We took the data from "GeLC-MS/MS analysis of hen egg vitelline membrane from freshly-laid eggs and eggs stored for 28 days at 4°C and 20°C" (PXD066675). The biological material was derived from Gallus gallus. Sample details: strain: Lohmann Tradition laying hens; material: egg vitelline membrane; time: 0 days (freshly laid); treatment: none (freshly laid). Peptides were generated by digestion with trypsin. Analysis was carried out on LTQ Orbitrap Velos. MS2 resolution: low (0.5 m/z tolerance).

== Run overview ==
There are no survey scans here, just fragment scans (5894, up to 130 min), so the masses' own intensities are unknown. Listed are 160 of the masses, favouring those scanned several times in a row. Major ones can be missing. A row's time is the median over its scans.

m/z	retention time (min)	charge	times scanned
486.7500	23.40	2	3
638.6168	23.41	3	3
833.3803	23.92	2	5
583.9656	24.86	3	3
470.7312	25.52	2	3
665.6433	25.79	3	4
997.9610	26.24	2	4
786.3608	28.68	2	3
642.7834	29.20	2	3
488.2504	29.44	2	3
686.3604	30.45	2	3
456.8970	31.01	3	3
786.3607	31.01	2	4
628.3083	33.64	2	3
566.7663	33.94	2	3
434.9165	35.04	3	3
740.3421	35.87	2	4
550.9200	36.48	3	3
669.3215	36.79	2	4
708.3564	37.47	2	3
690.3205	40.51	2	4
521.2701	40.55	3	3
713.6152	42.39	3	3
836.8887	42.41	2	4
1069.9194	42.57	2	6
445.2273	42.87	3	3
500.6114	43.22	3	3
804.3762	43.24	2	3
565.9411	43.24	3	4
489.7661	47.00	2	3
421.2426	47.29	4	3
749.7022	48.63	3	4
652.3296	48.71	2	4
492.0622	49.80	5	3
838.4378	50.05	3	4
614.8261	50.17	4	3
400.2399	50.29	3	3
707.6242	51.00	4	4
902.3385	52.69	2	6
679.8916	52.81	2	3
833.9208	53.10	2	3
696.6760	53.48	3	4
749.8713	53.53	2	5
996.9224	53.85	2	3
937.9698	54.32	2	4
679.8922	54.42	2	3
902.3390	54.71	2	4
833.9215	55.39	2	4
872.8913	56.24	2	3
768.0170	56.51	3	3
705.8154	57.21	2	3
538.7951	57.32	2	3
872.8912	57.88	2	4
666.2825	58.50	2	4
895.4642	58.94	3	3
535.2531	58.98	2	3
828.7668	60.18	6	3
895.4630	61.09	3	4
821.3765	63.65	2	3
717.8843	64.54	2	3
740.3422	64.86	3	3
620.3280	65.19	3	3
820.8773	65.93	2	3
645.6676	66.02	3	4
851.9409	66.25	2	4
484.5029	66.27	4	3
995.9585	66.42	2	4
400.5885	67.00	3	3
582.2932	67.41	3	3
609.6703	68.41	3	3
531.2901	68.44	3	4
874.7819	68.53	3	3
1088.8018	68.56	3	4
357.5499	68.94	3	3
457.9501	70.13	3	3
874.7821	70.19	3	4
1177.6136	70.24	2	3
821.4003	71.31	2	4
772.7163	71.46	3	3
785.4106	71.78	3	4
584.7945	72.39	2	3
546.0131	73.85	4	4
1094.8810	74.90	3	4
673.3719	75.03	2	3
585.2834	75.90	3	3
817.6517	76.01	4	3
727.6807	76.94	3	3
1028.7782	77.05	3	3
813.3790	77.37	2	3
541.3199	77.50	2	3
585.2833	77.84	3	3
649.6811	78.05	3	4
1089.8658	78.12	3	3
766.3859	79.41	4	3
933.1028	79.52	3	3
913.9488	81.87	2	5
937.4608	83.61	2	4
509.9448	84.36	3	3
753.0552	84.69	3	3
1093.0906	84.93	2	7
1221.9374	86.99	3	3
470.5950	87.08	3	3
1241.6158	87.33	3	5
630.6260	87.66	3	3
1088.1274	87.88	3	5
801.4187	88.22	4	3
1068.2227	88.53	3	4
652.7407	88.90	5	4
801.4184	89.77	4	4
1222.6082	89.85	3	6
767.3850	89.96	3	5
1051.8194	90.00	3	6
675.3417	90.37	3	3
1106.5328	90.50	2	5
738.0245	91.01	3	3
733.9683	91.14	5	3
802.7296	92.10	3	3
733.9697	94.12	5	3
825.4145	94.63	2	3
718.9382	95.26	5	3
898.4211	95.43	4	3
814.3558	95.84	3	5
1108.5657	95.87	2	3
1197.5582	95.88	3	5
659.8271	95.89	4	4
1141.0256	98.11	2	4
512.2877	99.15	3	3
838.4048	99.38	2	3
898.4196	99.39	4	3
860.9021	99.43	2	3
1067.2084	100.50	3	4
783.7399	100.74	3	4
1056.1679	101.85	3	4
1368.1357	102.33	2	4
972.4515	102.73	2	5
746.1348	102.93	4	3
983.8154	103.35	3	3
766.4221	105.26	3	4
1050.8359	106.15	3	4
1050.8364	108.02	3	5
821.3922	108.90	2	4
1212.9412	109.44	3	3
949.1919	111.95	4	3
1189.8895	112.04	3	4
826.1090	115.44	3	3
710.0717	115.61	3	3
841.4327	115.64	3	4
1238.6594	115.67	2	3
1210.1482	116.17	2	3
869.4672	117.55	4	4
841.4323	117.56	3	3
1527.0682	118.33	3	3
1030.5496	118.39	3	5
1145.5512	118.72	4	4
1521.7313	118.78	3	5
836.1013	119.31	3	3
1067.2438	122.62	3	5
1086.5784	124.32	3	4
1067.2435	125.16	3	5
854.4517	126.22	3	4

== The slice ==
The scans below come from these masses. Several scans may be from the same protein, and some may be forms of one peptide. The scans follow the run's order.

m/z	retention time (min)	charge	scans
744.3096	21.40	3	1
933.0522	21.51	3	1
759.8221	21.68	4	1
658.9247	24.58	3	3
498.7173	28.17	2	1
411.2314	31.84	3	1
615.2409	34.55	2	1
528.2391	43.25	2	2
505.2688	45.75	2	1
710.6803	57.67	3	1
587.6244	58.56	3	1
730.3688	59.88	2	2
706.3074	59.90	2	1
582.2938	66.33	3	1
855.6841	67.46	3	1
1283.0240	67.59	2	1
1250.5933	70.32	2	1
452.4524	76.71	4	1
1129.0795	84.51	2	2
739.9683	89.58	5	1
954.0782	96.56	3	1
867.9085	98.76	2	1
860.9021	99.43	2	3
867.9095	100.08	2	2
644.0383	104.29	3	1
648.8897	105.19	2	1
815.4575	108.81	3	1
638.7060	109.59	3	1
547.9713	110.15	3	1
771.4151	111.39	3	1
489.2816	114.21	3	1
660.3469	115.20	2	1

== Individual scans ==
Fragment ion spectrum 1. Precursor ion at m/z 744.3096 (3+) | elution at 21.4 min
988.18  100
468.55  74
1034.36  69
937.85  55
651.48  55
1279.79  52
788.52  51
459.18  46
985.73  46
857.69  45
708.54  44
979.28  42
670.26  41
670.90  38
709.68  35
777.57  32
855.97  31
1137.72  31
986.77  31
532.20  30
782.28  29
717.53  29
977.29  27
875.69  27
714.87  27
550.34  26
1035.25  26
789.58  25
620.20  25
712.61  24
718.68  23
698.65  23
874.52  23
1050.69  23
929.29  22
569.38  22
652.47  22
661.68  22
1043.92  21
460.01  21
Explained peaks: 468.55 is y7^2+; 550.34 is y4; 569.38 is y9^2+; 620.20 is y10^2+; 651.48 is y5; 652.47 is y5 isotope; 661.68 is y11-18^2+; 670.26 is y11^2+; 777.57 is b6 or y13^2+; 782.28 is b13-18^2+; 788.52 is y6; 789.58 is y6 isotope; 857.69 is y14^2+; 874.52 is b7-18; 937.85 is y15^2+; 985.73 is b16^2+; 988.18 is y16^2+; 1050.69 is y8; 1137.72 is y9
Likeliest peptide: QKTC(cam)C(cam)VDTTSDFHTC(cam)QDK
Certainty: 99%

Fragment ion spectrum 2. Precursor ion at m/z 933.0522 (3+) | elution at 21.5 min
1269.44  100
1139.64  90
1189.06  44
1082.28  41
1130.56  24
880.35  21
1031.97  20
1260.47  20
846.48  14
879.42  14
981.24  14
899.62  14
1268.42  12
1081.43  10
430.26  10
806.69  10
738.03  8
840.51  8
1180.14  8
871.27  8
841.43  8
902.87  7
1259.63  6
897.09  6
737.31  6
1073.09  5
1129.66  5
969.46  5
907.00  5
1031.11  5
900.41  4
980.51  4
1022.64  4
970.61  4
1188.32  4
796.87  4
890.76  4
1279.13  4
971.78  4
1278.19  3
Explained peaks: 430.26 is y4; 796.87 is y14-18^2+; 879.42 is y15^2+; 899.62 is y23^3+; 969.46 is y9; 980.51 is y17^2+; 1031.11 is y18^2+; 1081.43 is y19^2+; 1259.63 is y22-18^2+; 1268.42 is y22^2+ or b22-18^2+
Likeliest peptide: TC(cam)C(cam)VDTTSDFHTC(cam)QDKGGHC(cam)VSPK
Certainty: 90%

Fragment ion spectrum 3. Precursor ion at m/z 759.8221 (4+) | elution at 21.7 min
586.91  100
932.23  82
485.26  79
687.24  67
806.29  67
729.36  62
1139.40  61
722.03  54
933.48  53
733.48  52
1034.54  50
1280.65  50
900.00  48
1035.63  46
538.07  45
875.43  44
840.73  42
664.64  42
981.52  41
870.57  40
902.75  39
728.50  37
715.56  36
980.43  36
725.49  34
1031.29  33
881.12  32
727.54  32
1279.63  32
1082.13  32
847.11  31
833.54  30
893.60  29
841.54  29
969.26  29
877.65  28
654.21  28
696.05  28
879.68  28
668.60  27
Relative to scan 2, this peptide measures about 239.12 Da heavier. Shared peaks include that scan's y9, y15^2+, y17^2+ and y18^2+.
Explained peaks: 586.91 is y15^3+; 654.21 is y17^3+; 727.54 is y6; 806.29 is y14^2+; 875.43 is b7; 879.68 is y15^2+; 893.60 is y23-18^3+; 969.26 is y9; 980.43 is y17^2+; 1031.29 is y18^2+; 1034.54 is b17^2+; 1139.40 is y20^2+; 1279.63 is b11
Likeliest peptide: (pyro)-QKTC(cam)C(cam)VDTTSDFHTC(cam)QDKGGHC(cam)VSPK
Certainty: 90%

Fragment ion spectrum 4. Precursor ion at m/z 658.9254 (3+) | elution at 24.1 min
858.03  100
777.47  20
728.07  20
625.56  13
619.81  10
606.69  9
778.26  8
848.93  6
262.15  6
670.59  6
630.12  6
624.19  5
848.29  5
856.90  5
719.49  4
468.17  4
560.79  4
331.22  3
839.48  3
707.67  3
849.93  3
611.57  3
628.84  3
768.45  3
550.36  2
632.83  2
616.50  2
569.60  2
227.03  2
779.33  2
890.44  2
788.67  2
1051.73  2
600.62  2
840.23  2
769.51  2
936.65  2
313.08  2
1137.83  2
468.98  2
Against scan 1, the neutral mass is about 256.15 Da lighter. Recurring here: that scan's y4, y9^2+, y10^2+ and y11^2+.
Explained peaks: 550.36 is y4; 569.60 is y9^2+; 619.81 is y10^2+; 625.56 is y15^3+; 670.59 is y11^2+; 728.07 is y12^2+; 768.45 is y13-18^2+; 777.47 is y13^2+
Likeliest peptide: TC(cam)C(cam)VDTTSDFHTC(cam)QDK
Certainty: 99%

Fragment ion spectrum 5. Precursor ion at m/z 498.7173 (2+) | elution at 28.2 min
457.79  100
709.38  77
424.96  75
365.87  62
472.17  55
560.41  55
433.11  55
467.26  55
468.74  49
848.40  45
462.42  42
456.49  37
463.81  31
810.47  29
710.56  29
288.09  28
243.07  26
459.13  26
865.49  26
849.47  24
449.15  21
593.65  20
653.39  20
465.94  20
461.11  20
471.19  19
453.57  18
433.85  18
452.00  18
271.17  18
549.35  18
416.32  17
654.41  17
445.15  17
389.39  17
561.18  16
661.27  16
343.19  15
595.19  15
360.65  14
Explained peaks: 288.09 is b2; 389.39 is y3; 549.35 is y4; 709.38 is y5; 710.56 is y5 isotope; 810.47 is y6; 865.49 is b6
Likeliest peptide: WTC(cam)C(cam)KEI
Certainty: 98%

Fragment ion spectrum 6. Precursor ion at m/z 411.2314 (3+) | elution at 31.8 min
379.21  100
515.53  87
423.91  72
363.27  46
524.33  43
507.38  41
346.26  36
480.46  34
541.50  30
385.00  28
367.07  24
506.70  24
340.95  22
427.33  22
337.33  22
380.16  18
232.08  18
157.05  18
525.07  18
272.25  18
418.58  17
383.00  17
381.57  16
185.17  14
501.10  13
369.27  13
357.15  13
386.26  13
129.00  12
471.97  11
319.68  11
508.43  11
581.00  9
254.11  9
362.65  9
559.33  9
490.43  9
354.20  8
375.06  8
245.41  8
Explained peaks: 185.17 is b2; 232.08 is y2; 319.68 is b6^2+; 346.26 is y6^2+; 363.27 is b7^2+; 379.21 is y3; 380.16 is y3 isotope; 427.33 is b8^2+; 501.10 is b9^2+; 507.38 is y4; 508.43 is y4 isotope; 524.33 is y9^2+; 541.50 is b5; 581.00 is y10^2+
Likeliest peptide: ALKVEPSQFGR
Certainty: 99%

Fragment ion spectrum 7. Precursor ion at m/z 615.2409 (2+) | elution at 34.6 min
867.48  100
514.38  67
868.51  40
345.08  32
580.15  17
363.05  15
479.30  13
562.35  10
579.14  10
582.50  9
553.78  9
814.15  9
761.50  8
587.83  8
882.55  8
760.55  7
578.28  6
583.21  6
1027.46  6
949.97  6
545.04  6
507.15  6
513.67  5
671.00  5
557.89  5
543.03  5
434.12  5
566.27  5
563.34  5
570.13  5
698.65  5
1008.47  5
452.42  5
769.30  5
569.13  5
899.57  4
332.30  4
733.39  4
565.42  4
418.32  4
Explained peaks: 332.30 is y3; 345.08 is b3-18; 363.05 is b3; 479.30 is y4; 514.38 is y8^2+; 557.89 is y9^2+; 733.39 is b6-18; 867.48 is y7; 868.51 is y7 isotope; 1008.47 is b8-18; 1027.46 is y8
Likeliest peptide: DSC(cam)PC(cam)MFQGK
Certainty: 99%

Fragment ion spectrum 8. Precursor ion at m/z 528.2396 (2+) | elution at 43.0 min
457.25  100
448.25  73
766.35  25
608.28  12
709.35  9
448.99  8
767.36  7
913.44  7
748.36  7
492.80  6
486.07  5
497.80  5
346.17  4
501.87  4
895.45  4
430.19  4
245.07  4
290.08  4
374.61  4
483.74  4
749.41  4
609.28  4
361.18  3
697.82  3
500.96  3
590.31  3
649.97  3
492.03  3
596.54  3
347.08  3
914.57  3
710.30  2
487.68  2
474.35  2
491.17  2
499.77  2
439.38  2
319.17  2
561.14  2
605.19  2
Explained peaks: 290.08 is b3; 361.18 is y2; 448.25 is y3 or b5; 457.25 is y7^2+; 492.80 is y8^2+; 608.28 is y4 or b6; 709.35 is y5; 710.30 is y5 isotope; 748.36 is y6-18; 766.35 is y6; 767.36 is y6 isotope; 895.45 is y7-18; 913.44 is y7; 914.57 is y7 isotope
Likeliest peptide: AAFGTC(cam)SWR
Certainty: 99%

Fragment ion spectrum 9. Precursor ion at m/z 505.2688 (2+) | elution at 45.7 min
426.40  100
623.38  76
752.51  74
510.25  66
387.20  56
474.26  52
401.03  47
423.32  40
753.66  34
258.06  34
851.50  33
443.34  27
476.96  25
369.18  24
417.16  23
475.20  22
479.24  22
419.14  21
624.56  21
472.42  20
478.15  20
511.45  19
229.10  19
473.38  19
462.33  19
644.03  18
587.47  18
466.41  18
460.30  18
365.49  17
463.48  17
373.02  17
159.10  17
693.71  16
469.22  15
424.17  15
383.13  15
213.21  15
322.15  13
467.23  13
Explained peaks: 159.10 is b2; 258.06 is b3; 322.15 is y2; 369.18 is b4-18; 387.20 is b4; 423.32 is y3; 424.17 is y3 isotope; 426.40 is y7^2+; 510.25 is y4; 587.47 is b6; 623.38 is y5; 624.56 is y5 isotope; 752.51 is y6; 753.66 is y6 isotope; 851.50 is y7
Likeliest peptide: SAVEISTFR
Certainty: 99%

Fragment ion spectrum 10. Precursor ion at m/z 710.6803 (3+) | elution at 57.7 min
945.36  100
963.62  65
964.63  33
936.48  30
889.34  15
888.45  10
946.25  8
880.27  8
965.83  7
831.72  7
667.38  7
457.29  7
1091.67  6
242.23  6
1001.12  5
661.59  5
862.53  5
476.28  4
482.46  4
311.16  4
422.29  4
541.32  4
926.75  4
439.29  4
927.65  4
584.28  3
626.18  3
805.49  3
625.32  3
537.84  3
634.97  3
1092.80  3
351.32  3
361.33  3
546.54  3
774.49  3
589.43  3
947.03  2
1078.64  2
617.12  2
Explained peaks: 242.23 is b2; 361.33 is y3-17; 482.46 is y8^2+; 541.32 is y4; 634.97 is b11^2+; 774.49 is y13^2+; 805.49 is y6; 831.72 is y14^2+; 862.53 is y7; 888.45 is y15^2+; 945.36 is y16^2+; 963.62 is y8; 964.63 is y8 isotope; 1078.64 is y9
Likeliest peptide: LQLNNLRAEDTGTYYC(cam)AK
Certainty: 99%

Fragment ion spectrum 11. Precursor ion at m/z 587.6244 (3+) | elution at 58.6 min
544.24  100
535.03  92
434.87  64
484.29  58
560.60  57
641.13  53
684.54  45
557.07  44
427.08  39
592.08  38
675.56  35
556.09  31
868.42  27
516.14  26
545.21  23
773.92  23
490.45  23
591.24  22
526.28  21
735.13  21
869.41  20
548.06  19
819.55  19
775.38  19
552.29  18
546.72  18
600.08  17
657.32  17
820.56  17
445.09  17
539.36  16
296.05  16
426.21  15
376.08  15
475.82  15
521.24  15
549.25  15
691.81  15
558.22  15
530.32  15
Explained peaks: 376.08 is b3-18; 434.87 is y8^2+; 484.29 is y9^2+; 490.45 is y14^3+; 535.03 is y10^2+; 591.24 is y11^2+; 641.13 is y12^2+; 657.32 is y6; 684.54 is y13^2+; 735.13 is y14^2+; 868.42 is y8
Likeliest peptide: EYTSVITVPNGGH(ox)WGK
Certainty: 40%
Runners-up: EYTSVITVPNGGHW(ox)GK, 30%

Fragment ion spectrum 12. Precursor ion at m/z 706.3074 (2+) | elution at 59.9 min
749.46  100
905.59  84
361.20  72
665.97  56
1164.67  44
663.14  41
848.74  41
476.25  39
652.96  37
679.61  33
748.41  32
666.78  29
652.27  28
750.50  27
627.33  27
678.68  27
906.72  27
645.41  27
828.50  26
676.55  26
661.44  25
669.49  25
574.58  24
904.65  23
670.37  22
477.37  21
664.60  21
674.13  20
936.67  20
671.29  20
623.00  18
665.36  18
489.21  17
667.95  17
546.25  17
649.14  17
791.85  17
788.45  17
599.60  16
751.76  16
Explained peaks: 361.20 is y2; 476.25 is y3; 489.21 is b5-18; 546.25 is b6-18; 645.41 is b7-18; 663.14 is y11^2+ or b7; 749.46 is y5; 750.50 is y5 isotope; 848.74 is y6; 905.59 is y7; 906.72 is y7 isotope; 936.67 is b9; 1164.67 is y10
Likeliest peptide: SC(cam)STAGVC(cam)IN(deam)WR
Certainty: 99%

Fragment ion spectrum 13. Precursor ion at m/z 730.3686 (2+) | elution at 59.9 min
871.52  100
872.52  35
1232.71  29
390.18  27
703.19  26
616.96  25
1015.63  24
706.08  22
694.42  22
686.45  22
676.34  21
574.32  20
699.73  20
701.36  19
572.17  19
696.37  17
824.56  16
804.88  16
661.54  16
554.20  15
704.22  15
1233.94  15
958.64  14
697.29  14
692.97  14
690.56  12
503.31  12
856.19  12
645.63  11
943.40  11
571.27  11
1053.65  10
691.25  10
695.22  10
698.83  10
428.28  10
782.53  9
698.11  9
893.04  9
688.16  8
Explained peaks: 390.18 is y4; 428.28 is b4-17; 503.31 is y5; 571.27 is b6-18; 572.17 is b6-17; 574.32 is y6; 616.96 is y13^2+; 661.54 is y7; 686.45 is b7; 782.53 is b8-17; 871.52 is y9; 872.52 is y9 isotope; 958.64 is y10; 1015.63 is y11; 1053.65 is b11-17; 1232.71 is y13
Likeliest peptide: QVGC(cam)GSPLSALGSAR
Certainty: 99%

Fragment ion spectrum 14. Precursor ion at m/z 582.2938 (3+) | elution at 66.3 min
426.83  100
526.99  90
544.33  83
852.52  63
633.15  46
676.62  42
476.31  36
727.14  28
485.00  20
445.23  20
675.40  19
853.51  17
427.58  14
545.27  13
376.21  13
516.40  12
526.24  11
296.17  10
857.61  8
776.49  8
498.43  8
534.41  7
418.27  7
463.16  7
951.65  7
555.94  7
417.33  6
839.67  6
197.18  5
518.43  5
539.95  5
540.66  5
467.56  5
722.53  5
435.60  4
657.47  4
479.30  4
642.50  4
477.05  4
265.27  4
Explained peaks: 265.27 is a2; 376.21 is b3-18; 426.83 is y8^2+; 463.16 is b4-18; 476.31 is y9^2+; 485.00 is y14^3+; 526.99 is y10^2+; 633.15 is y12^2+; 675.40 is b6-18; 676.62 is y13^2+; 727.14 is y14^2+; 776.49 is b7-18; 852.52 is y8; 853.51 is y8 isotope; 951.65 is y9
Likeliest peptide: EYTSVITVPNGGHWGK
Certainty: 90%

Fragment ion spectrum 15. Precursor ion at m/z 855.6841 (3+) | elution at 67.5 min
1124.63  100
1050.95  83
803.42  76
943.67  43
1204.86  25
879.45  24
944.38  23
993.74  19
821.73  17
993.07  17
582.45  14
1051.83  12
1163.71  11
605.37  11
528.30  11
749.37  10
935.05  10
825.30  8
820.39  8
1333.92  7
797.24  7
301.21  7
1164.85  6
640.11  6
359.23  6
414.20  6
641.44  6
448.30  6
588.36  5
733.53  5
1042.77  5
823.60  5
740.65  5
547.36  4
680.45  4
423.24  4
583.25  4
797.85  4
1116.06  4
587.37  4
Explained peaks: 448.30 is b4-18; 582.45 is y10^2+; 640.11 is y11^2+; 680.45 is b6; 803.42 is y20^3+; 821.73 is y14^2+ or b14-18^2+; 943.67 is y16^2+; 993.07 is y17^2+; 1163.71 is y10; 1164.85 is y10 isotope
Likeliest peptide: ASC(cam)FDVEDSFEDPC(cam)SNSVDKEK
Certainty: 60%

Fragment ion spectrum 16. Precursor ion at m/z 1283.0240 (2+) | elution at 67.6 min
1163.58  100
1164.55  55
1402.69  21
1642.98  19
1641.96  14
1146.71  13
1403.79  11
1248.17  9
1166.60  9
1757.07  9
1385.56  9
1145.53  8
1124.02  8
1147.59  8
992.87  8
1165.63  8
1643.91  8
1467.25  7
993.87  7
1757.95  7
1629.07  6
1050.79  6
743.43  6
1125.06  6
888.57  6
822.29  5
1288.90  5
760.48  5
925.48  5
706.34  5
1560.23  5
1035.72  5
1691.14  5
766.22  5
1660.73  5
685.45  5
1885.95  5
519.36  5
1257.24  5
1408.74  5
Explained peaks: 519.36 is y4; 888.57 is y8-18; 1050.79 is y18^2+; 1124.02 is y19^2+; 1145.53 is b20^2+ or y10-18; 1146.71 is y10-17; 1147.59 is y10-17 isotope; 1163.58 is y10; 1164.55 is y10 isotope; 1402.69 is b12; 1403.79 is b12 isotope; 1641.96 is y14; 1757.07 is y15; 1757.95 is y15 isotope; 1885.95 is y16
Likeliest peptide: ASC(cam)FDVEDSFEDPC(cam)SNSVDKEK
Certainty: 90%

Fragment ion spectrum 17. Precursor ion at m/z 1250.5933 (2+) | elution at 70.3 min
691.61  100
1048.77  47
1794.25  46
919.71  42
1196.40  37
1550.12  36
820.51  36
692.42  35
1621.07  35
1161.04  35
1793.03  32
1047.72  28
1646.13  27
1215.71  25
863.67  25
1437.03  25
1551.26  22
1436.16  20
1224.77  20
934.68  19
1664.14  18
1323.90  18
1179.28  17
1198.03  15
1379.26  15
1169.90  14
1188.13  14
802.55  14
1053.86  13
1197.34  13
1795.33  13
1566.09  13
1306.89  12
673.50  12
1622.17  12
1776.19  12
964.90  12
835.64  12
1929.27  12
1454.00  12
Explained peaks: 673.50 is y6-18; 691.61 is y6; 692.42 is y6 isotope; 820.51 is y7; 863.67 is b7-17; 919.71 is y8; 934.68 is b8-17; 964.90 is y18^2+; 1047.72 is y9 or b9-18; 1048.77 is b9-17; 1161.04 is y10; 1436.16 is y13; 1454.00 is b13; 1550.12 is y14; 1551.26 is y14 isotope; 1621.07 is y15; 1622.17 is y15 isotope; 1664.14 is b15-17; 1793.03 is b16-17
Likeliest peptide: QFC(cam)HSGYANGFALKVEPSQFGR
Certainty: 90%

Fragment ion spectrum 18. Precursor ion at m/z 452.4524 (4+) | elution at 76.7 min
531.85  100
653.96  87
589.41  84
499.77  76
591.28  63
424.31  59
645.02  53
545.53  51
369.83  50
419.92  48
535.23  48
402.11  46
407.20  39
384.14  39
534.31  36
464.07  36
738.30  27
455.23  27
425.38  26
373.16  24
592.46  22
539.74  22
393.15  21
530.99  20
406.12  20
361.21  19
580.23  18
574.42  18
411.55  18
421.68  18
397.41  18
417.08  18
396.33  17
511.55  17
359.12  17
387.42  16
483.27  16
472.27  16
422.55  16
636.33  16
Explained peaks: no ion series assigned
Likeliest peptide: no peptide assigned

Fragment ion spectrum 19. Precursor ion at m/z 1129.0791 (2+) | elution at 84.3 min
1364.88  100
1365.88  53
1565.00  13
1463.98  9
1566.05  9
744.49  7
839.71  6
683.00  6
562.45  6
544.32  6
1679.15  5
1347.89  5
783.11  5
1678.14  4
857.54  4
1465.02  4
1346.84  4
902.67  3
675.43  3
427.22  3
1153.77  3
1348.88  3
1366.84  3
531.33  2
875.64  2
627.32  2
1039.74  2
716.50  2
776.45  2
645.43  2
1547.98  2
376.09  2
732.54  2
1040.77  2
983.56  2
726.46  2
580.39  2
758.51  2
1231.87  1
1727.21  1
Against scan 14, this peptide measures about 512.28 Da heavier. Shifted by that mass, divided by the ion's charge: that scan's y8 to 1364.88 (y12 here), y8^2+ to 683.00 (y12^2+ here), y9 to 1463.98 (y13 here), y10^2+ to 783.11 (y14^2+ here).
Explained peaks: 531.33 is y4; 562.45 is b5-18; 580.39 is b5; 675.43 is b6-18; 683.00 is y12^2+; 716.50 is y6; 776.45 is b7-18; 783.11 is y14^2+; 839.71 is y15^2+; 875.64 is b8-18; 902.67 is y7; 1039.74 is y8; 1040.77 is y8 isotope; 1153.77 is y10; 1346.84 is y12-18; 1347.89 is y12-17; 1348.88 is y12-17 isotope; 1364.88 is y12; 1365.88 is y12 isotope; 1463.98 is y13; 1465.02 is y13 isotope; 1547.98 is y14-17; 1565.00 is y14; 1566.05 is y14 isotope; 1678.14 is y15; 1679.15 is y15 isotope
Likeliest peptide: EYTSVITVPNGGHWGKWGIR
Certainty: 90%

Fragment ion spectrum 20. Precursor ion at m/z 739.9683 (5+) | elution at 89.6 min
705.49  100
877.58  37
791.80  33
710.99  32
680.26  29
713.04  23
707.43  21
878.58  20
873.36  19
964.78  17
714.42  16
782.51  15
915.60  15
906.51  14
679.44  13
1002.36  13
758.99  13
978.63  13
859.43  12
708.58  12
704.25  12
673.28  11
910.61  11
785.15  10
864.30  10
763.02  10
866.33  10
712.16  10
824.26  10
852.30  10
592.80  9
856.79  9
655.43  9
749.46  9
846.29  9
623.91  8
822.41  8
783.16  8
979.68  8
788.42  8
Explained peaks: no ion series assigned
Likeliest peptide: no reliable match

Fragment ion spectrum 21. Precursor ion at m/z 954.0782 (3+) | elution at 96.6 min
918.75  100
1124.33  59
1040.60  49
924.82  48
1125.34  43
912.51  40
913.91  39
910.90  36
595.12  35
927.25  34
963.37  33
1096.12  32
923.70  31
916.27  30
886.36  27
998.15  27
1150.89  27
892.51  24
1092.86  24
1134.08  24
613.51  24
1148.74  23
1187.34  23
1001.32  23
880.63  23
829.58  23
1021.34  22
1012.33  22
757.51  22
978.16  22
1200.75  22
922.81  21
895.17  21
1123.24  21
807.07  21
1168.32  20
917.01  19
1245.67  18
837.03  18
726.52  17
Explained peaks: 613.51 is y5; 726.52 is y6; 912.51 is y8; 1124.33 is b19^2+; 1168.32 is b20^2+
Likeliest peptide: C(cam)M(ox)YDTC(cam)NAEKSEVALC(cam)SVLSTYSR
Certainty: 25%

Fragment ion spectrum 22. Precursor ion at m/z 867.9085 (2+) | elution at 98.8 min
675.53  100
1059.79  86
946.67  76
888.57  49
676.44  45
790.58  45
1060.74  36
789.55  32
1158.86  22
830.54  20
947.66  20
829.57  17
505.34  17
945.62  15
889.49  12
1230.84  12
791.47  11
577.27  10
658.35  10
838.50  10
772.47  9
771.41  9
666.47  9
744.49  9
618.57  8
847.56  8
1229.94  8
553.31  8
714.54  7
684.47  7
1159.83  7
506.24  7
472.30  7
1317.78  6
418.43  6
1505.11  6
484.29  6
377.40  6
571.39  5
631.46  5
Explained peaks: 377.40 is b3; 418.43 is y3; 505.34 is y4; 577.27 is b5; 618.57 is y5; 658.35 is b6-18; 675.53 is y6; 771.41 is b7-18; 789.55 is b7; 790.58 is y7; 791.47 is y7 isotope; 829.57 is y8-18; 830.54 is y8-17; 847.56 is y8; 888.57 is b8; 889.49 is b8 isotope; 945.62 is b9; 946.67 is y9; 947.66 is y9 isotope; 1059.79 is y10; 1158.86 is y11; 1159.83 is y11 isotope; 1229.94 is y12; 1230.84 is b12; 1317.78 is b13
Likeliest peptide: C(pam)SDEAVLVGDGLSWGR
Certainty: 70%

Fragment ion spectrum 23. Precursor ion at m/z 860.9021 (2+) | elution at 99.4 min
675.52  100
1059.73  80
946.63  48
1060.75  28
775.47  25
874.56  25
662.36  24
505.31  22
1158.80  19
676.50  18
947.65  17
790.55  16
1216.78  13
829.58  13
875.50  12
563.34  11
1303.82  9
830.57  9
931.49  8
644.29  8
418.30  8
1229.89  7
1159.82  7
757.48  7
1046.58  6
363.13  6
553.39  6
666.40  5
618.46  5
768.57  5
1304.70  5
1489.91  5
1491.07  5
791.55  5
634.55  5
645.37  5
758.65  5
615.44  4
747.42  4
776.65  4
Explained peaks: 363.13 is b3; 418.30 is y3; 505.31 is y4; 563.34 is b5; 615.44 is y12^2+; 618.46 is y5; 634.55 is a6; 644.29 is b6-18; 662.36 is b6; 675.52 is y6; 676.50 is y6 isotope; 747.42 is a7; 757.48 is b7-18; 775.47 is b7; 776.65 is b7 isotope; 790.55 is y7; 791.55 is y7 isotope; 829.58 is y8-18; 874.56 is b8; 875.50 is b8 isotope; 931.49 is b9; 946.63 is y9; 947.65 is y9 isotope; 1046.58 is b10; 1059.73 is y10; 1060.75 is y10 isotope; 1158.80 is y11; 1159.82 is y11 isotope; 1216.78 is b12; 1229.89 is y12; 1303.82 is b13; 1304.70 is b13 isotope; 1489.91 is b14; 1491.07 is b14 isotope
Likeliest peptide: C(cam)SDEAVLVGDGLSWGR
Certainty: 99%

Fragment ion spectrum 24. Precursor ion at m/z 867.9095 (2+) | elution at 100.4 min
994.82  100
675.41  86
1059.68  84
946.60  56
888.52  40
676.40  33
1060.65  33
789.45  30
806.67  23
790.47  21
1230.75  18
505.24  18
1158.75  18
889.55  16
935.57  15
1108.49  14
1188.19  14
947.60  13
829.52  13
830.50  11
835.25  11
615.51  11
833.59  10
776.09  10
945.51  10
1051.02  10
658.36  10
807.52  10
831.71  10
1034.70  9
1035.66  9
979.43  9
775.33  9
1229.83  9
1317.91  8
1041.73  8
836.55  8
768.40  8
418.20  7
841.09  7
Explained peaks: no ion series assigned
Likeliest peptide: no peptide assigned

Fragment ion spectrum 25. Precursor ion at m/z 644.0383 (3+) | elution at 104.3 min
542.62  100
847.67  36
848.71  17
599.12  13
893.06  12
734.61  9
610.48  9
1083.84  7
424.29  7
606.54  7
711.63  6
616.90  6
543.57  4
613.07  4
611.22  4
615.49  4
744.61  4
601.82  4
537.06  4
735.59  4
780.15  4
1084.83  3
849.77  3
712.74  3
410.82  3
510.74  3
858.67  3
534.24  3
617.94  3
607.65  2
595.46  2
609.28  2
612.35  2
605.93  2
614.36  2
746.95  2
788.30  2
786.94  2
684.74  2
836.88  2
Explained peaks: 537.06 is b9^2+; 542.62 is y9^2+; 599.12 is y10^2+; 610.48 is b10^2+; 711.63 is y6; 712.74 is y6 isotope; 734.61 is b6; 735.59 is b6 isotope; 847.67 is b7; 848.71 is b7 isotope; 858.67 is y7; 1083.84 is y9; 1084.83 is y9 isotope
Likeliest peptide: YRFPAVLPQM(ox)PLQLIK
Certainty: 90%

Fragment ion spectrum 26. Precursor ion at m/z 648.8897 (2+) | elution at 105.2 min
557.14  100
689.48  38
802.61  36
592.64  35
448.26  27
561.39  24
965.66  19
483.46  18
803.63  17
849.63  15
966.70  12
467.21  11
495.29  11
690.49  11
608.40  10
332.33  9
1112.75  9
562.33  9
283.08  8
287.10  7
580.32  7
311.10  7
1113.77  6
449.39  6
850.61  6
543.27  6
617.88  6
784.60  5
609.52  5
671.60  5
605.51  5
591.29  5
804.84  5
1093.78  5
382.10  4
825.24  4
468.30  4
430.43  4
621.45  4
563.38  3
Explained peaks: 332.33 is b3; 430.43 is y4-18; 448.26 is y4; 449.39 is y4 isotope; 467.21 is a4; 483.46 is y8^2+; 495.29 is b4; 557.14 is y9^2+; 561.39 is y5; 562.33 is y5 isotope; 580.32 is a5; 592.64 is y10^2+; 608.40 is b5; 609.52 is b5 isotope; 689.48 is y6; 690.49 is y6 isotope; 784.60 is y7-18; 802.61 is y7; 803.63 is y7 isotope; 849.63 is b7; 850.61 is b7 isotope; 965.66 is y8; 966.70 is y8 isotope; 1093.78 is b9; 1112.75 is y9; 1113.77 is y9 isotope
Likeliest peptide: LAFYIKLPFGK
Certainty: 99%

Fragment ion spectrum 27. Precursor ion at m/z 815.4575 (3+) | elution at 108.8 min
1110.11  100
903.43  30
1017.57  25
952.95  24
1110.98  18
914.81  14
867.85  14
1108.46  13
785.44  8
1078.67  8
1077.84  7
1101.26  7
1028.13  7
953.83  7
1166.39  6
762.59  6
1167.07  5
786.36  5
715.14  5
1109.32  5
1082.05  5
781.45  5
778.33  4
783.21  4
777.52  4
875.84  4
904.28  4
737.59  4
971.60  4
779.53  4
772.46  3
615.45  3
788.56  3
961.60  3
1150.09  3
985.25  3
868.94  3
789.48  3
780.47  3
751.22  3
Explained peaks: 737.59 is y12^2+; 867.85 is y14^2+; 903.43 is y15^2+; 952.95 is y16^2+; 971.60 is b9; 1166.39 is y20^2+
Likeliest peptide: ILGQEVAFININKELLQQVM(ox)K
Certainty: 90%

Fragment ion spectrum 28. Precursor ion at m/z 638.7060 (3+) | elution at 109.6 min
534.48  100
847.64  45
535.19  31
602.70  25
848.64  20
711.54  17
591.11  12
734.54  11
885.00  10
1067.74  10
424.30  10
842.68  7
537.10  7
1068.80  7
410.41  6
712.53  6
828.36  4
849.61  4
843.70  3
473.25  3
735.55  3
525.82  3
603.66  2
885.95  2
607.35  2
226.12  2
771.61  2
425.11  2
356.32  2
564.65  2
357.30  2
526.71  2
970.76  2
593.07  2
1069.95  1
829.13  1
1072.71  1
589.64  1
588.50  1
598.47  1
Relative to scan 25, this peptide measures about 16.00 Da lighter. Shared peaks include that scan's b6, b7, b9^2+ and y6. Shifted by that mass, divided by the ion's charge: scan 25's b10^2+ to 602.70, y7 to 842.68, y9 to 1067.74, y9^2+ to 534.48, y10^2+ to 591.11.
Explained peaks: 424.30 is b7^2+; 534.48 is y9^2+; 537.10 is b9^2+; 591.11 is y10^2+; 602.70 is b10^2+; 711.54 is y6; 712.53 is y6 isotope; 734.54 is b6; 735.55 is b6 isotope; 771.61 is b13^2+; 828.36 is b14^2+; 842.68 is y7; 843.70 is y7 isotope; 847.64 is b7; 848.64 is b7 isotope; 885.00 is b15^2+; 970.76 is y8; 1067.74 is y9; 1068.80 is y9 isotope; 1072.71 is b9
Likeliest peptide: YRFPAVLPQMPLQLIK
Certainty: 99%

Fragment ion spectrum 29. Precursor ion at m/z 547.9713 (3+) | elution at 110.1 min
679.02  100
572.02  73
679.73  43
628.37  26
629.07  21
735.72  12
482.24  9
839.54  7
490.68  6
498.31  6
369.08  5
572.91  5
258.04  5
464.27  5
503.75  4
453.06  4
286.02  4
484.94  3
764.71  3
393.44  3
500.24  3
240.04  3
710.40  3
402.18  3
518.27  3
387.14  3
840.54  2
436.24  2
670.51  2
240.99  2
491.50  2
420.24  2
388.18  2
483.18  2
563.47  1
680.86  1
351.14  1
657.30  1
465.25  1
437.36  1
Explained peaks: 258.04 is a3; 286.02 is b3; 369.08 is b4-18; 387.14 is b4; 402.18 is b7^2+; 482.24 is b5-18; 483.18 is b5-18 isotope; 498.31 is y8^2+; 500.24 is b5; 572.02 is y9^2+; 628.37 is y10^2+; 679.02 is y11^2+; 735.72 is y12^2+; 839.54 is y7; 840.54 is y7 isotope
Likeliest peptide: DGITIFRPSTFFIK
Certainty: 90%

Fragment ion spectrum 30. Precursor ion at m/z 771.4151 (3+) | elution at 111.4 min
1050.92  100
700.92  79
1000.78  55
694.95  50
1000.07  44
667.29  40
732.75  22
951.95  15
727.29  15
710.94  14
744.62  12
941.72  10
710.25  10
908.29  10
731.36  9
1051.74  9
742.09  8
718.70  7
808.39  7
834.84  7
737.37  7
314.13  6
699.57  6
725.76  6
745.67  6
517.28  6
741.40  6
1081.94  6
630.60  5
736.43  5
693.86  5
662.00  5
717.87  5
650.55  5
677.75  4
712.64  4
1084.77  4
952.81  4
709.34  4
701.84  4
Explained peaks: 314.13 is b3; 667.29 is y17^3+; 700.92 is y18^3+; 727.29 is y12^2+; 732.75 is y19-18^3+ or y19-17^3+; 744.62 is b7 or b13-17^2+; 808.39 is y7; 908.29 is y15^2+; 951.95 is y16^2+; 1000.07 is y17^2+; 1050.92 is y18^2+
Likeliest peptide: VITPSFVDIFISK(cam)SATLTC(cam)R
Certainty: 30%
Runners-up: VITPSFVD(cam)IFISKSATLTC(cam)R, 5%

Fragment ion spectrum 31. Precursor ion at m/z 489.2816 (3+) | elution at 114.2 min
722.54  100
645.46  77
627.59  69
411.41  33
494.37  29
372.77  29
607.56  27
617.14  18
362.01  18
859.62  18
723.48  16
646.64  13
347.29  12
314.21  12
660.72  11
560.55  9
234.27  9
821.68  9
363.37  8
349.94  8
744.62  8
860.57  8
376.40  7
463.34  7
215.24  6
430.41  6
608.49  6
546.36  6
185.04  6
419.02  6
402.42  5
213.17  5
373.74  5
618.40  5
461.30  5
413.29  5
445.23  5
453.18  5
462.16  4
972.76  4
Explained peaks: 213.17 is b2; 234.27 is y2; 314.21 is b3 or b6-18^2+; 347.29 is y3; 362.01 is y6^2+; 372.77 is b7^2+; 402.42 is y7-18^2+; 411.41 is b4 or y7^2+; 430.41 is b8^2+; 494.37 is y4; 560.55 is b10^2+; 607.56 is y5; 608.49 is y5 isotope; 617.14 is b11^2+; 627.59 is y11^2+; 645.46 is b6; 646.64 is b6 isotope; 660.72 is b12^2+; 722.54 is y6; 723.48 is y6 isotope; 744.62 is b7; 821.68 is y7; 859.62 is b8; 860.57 is b8 isotope; 972.76 is b9
Likeliest peptide: VITPSFVDIFISK
Certainty: 99%

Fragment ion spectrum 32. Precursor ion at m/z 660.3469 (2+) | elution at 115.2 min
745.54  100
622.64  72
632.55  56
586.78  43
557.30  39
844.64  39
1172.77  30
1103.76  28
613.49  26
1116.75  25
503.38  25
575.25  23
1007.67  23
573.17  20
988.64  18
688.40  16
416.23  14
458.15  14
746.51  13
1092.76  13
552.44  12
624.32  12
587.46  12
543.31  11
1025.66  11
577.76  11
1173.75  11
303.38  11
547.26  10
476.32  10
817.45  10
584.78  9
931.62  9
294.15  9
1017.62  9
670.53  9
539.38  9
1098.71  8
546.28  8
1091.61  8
Explained peaks: 303.38 is y3; 416.23 is y4; 458.15 is b5-18; 476.32 is b5; 503.38 is y5; 552.44 is y11^2+; 557.30 is b6-18; 575.25 is b6; 632.55 is y6; 670.53 is b7-18; 688.40 is b7; 745.54 is y7; 746.51 is y7 isotope; 817.45 is b8; 844.64 is y8; 931.62 is y9; 988.64 is y10; 1017.62 is b10; 1098.71 is b11-18; 1103.76 is y11; 1116.75 is b11
Likeliest peptide: CLDGSVIESLVGK
Certainty: 99%

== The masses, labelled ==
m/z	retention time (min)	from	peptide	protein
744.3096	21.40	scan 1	QKTC(cam)C(cam)VDTTSDFHTC(cam)QDK	GAL11
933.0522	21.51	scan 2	TC(cam)C(cam)VDTTSDFHTC(cam)QDKGGHC(cam)VSPK	GAL11
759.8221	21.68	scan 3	(pyro)-QKTC(cam)C(cam)VDTTSDFHTC(cam)QDKGGHC(cam)VSPK	GAL11
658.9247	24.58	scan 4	TC(cam)C(cam)VDTTSDFHTC(cam)QDK	GAL11
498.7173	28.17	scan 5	WTC(cam)C(cam)KEI	GAL11
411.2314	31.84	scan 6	ALKVEPSQFGR	VMO1
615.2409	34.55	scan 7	DSC(cam)PC(cam)MFQGK	MUC5B
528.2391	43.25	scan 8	AAFGTC(cam)SWR	GAL11
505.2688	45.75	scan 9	SAVEISTFR	AGRN
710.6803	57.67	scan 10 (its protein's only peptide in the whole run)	LQLNNLRAEDTGTYYC(cam)AK	Ig-like domain-containing protein (A0A8V0XEJ0) (rests on one peptide)
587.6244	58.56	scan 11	EYTSVITVPNGGH(ox)WGK (only a guess)	VMO1, if the peptide is right
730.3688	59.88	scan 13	QVGC(cam)GSPLSALGSAR	PIT54
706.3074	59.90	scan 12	SC(cam)STAGVC(cam)IN(deam)WR	MUC5B
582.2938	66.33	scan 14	EYTSVITVPNGGHWGK	VMO1
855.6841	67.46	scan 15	ASC(cam)FDVEDSFEDPC(cam)SNSVDKEK (uncertain)	MUC5B, if the peptide is right
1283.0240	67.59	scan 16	ASC(cam)FDVEDSFEDPC(cam)SNSVDKEK	MUC5B
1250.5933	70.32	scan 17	QFC(cam)HSGYANGFALKVEPSQFGR	VMO1
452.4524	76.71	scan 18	unlabelled	-
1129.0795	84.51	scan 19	EYTSVITVPNGGHWGKWGIR	VMO1
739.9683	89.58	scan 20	unlabelled	-
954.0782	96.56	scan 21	C(cam)M(ox)YDTC(cam)NAEKSEVALC(cam)SVLSTYSR (only a guess)	MUC5B, if the peptide is right
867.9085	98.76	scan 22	C(pam)SDEAVLVGDGLSWGR (uncertain)	VMO1, if the peptide is right
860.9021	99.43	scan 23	C(cam)SDEAVLVGDGLSWGR	VMO1
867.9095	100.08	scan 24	unlabelled	-
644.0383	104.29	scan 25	YRFPAVLPQM(ox)PLQLIK	VTG2
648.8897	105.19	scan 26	LAFYIKLPFGK	MUC5B
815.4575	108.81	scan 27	ILGQEVAFININKELLQQVM(ox)K	VTG2
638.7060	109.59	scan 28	YRFPAVLPQMPLQLIK	VTG2
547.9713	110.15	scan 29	DGITIFRPSTFFIK	MUC5B
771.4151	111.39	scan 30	VITPSFVDIFISK(cam)SATLTC(cam)R (only a guess)	Ig mu chain C region (P01875), if the peptide is right
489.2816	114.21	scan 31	VITPSFVDIFISK	Ig mu chain C region (P01875)
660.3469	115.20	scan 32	CLDGSVIESLVGK	VMO1

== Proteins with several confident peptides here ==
- Scans 1, 2, 3, 4, 5 and 8: 6 peptides of Gallinacin-11 (GAL11, Q6IV20). These scans cover residues 48-82 and 98-104 of its 104 residues.
- Scans 6, 14, 17, 19, 23 and 32: 6 peptides of Vitelline membrane outer layer protein 1 (VMO1, P41366). These scans cover residues 24-65, 77-89 and 130-145 of its 183 residues. Scans 11 and 22 may belong here too.
- Scans 7, 12, 16, 26 and 29: 5 peptides of Mucin-5B (MUC5B, Q98UI9). These scans cover residues 358-367, 486-499, 567-588, 1105-1116 and 1554-1564 of its 2108 residues. Scans 15 and 21 may belong here too.
- Scans 25, 27 and 28: 2 peptides of Vitellogenin-2 (VTG2, P02845). These scans cover residues 287-302 and 733-753 of its 1850 residues.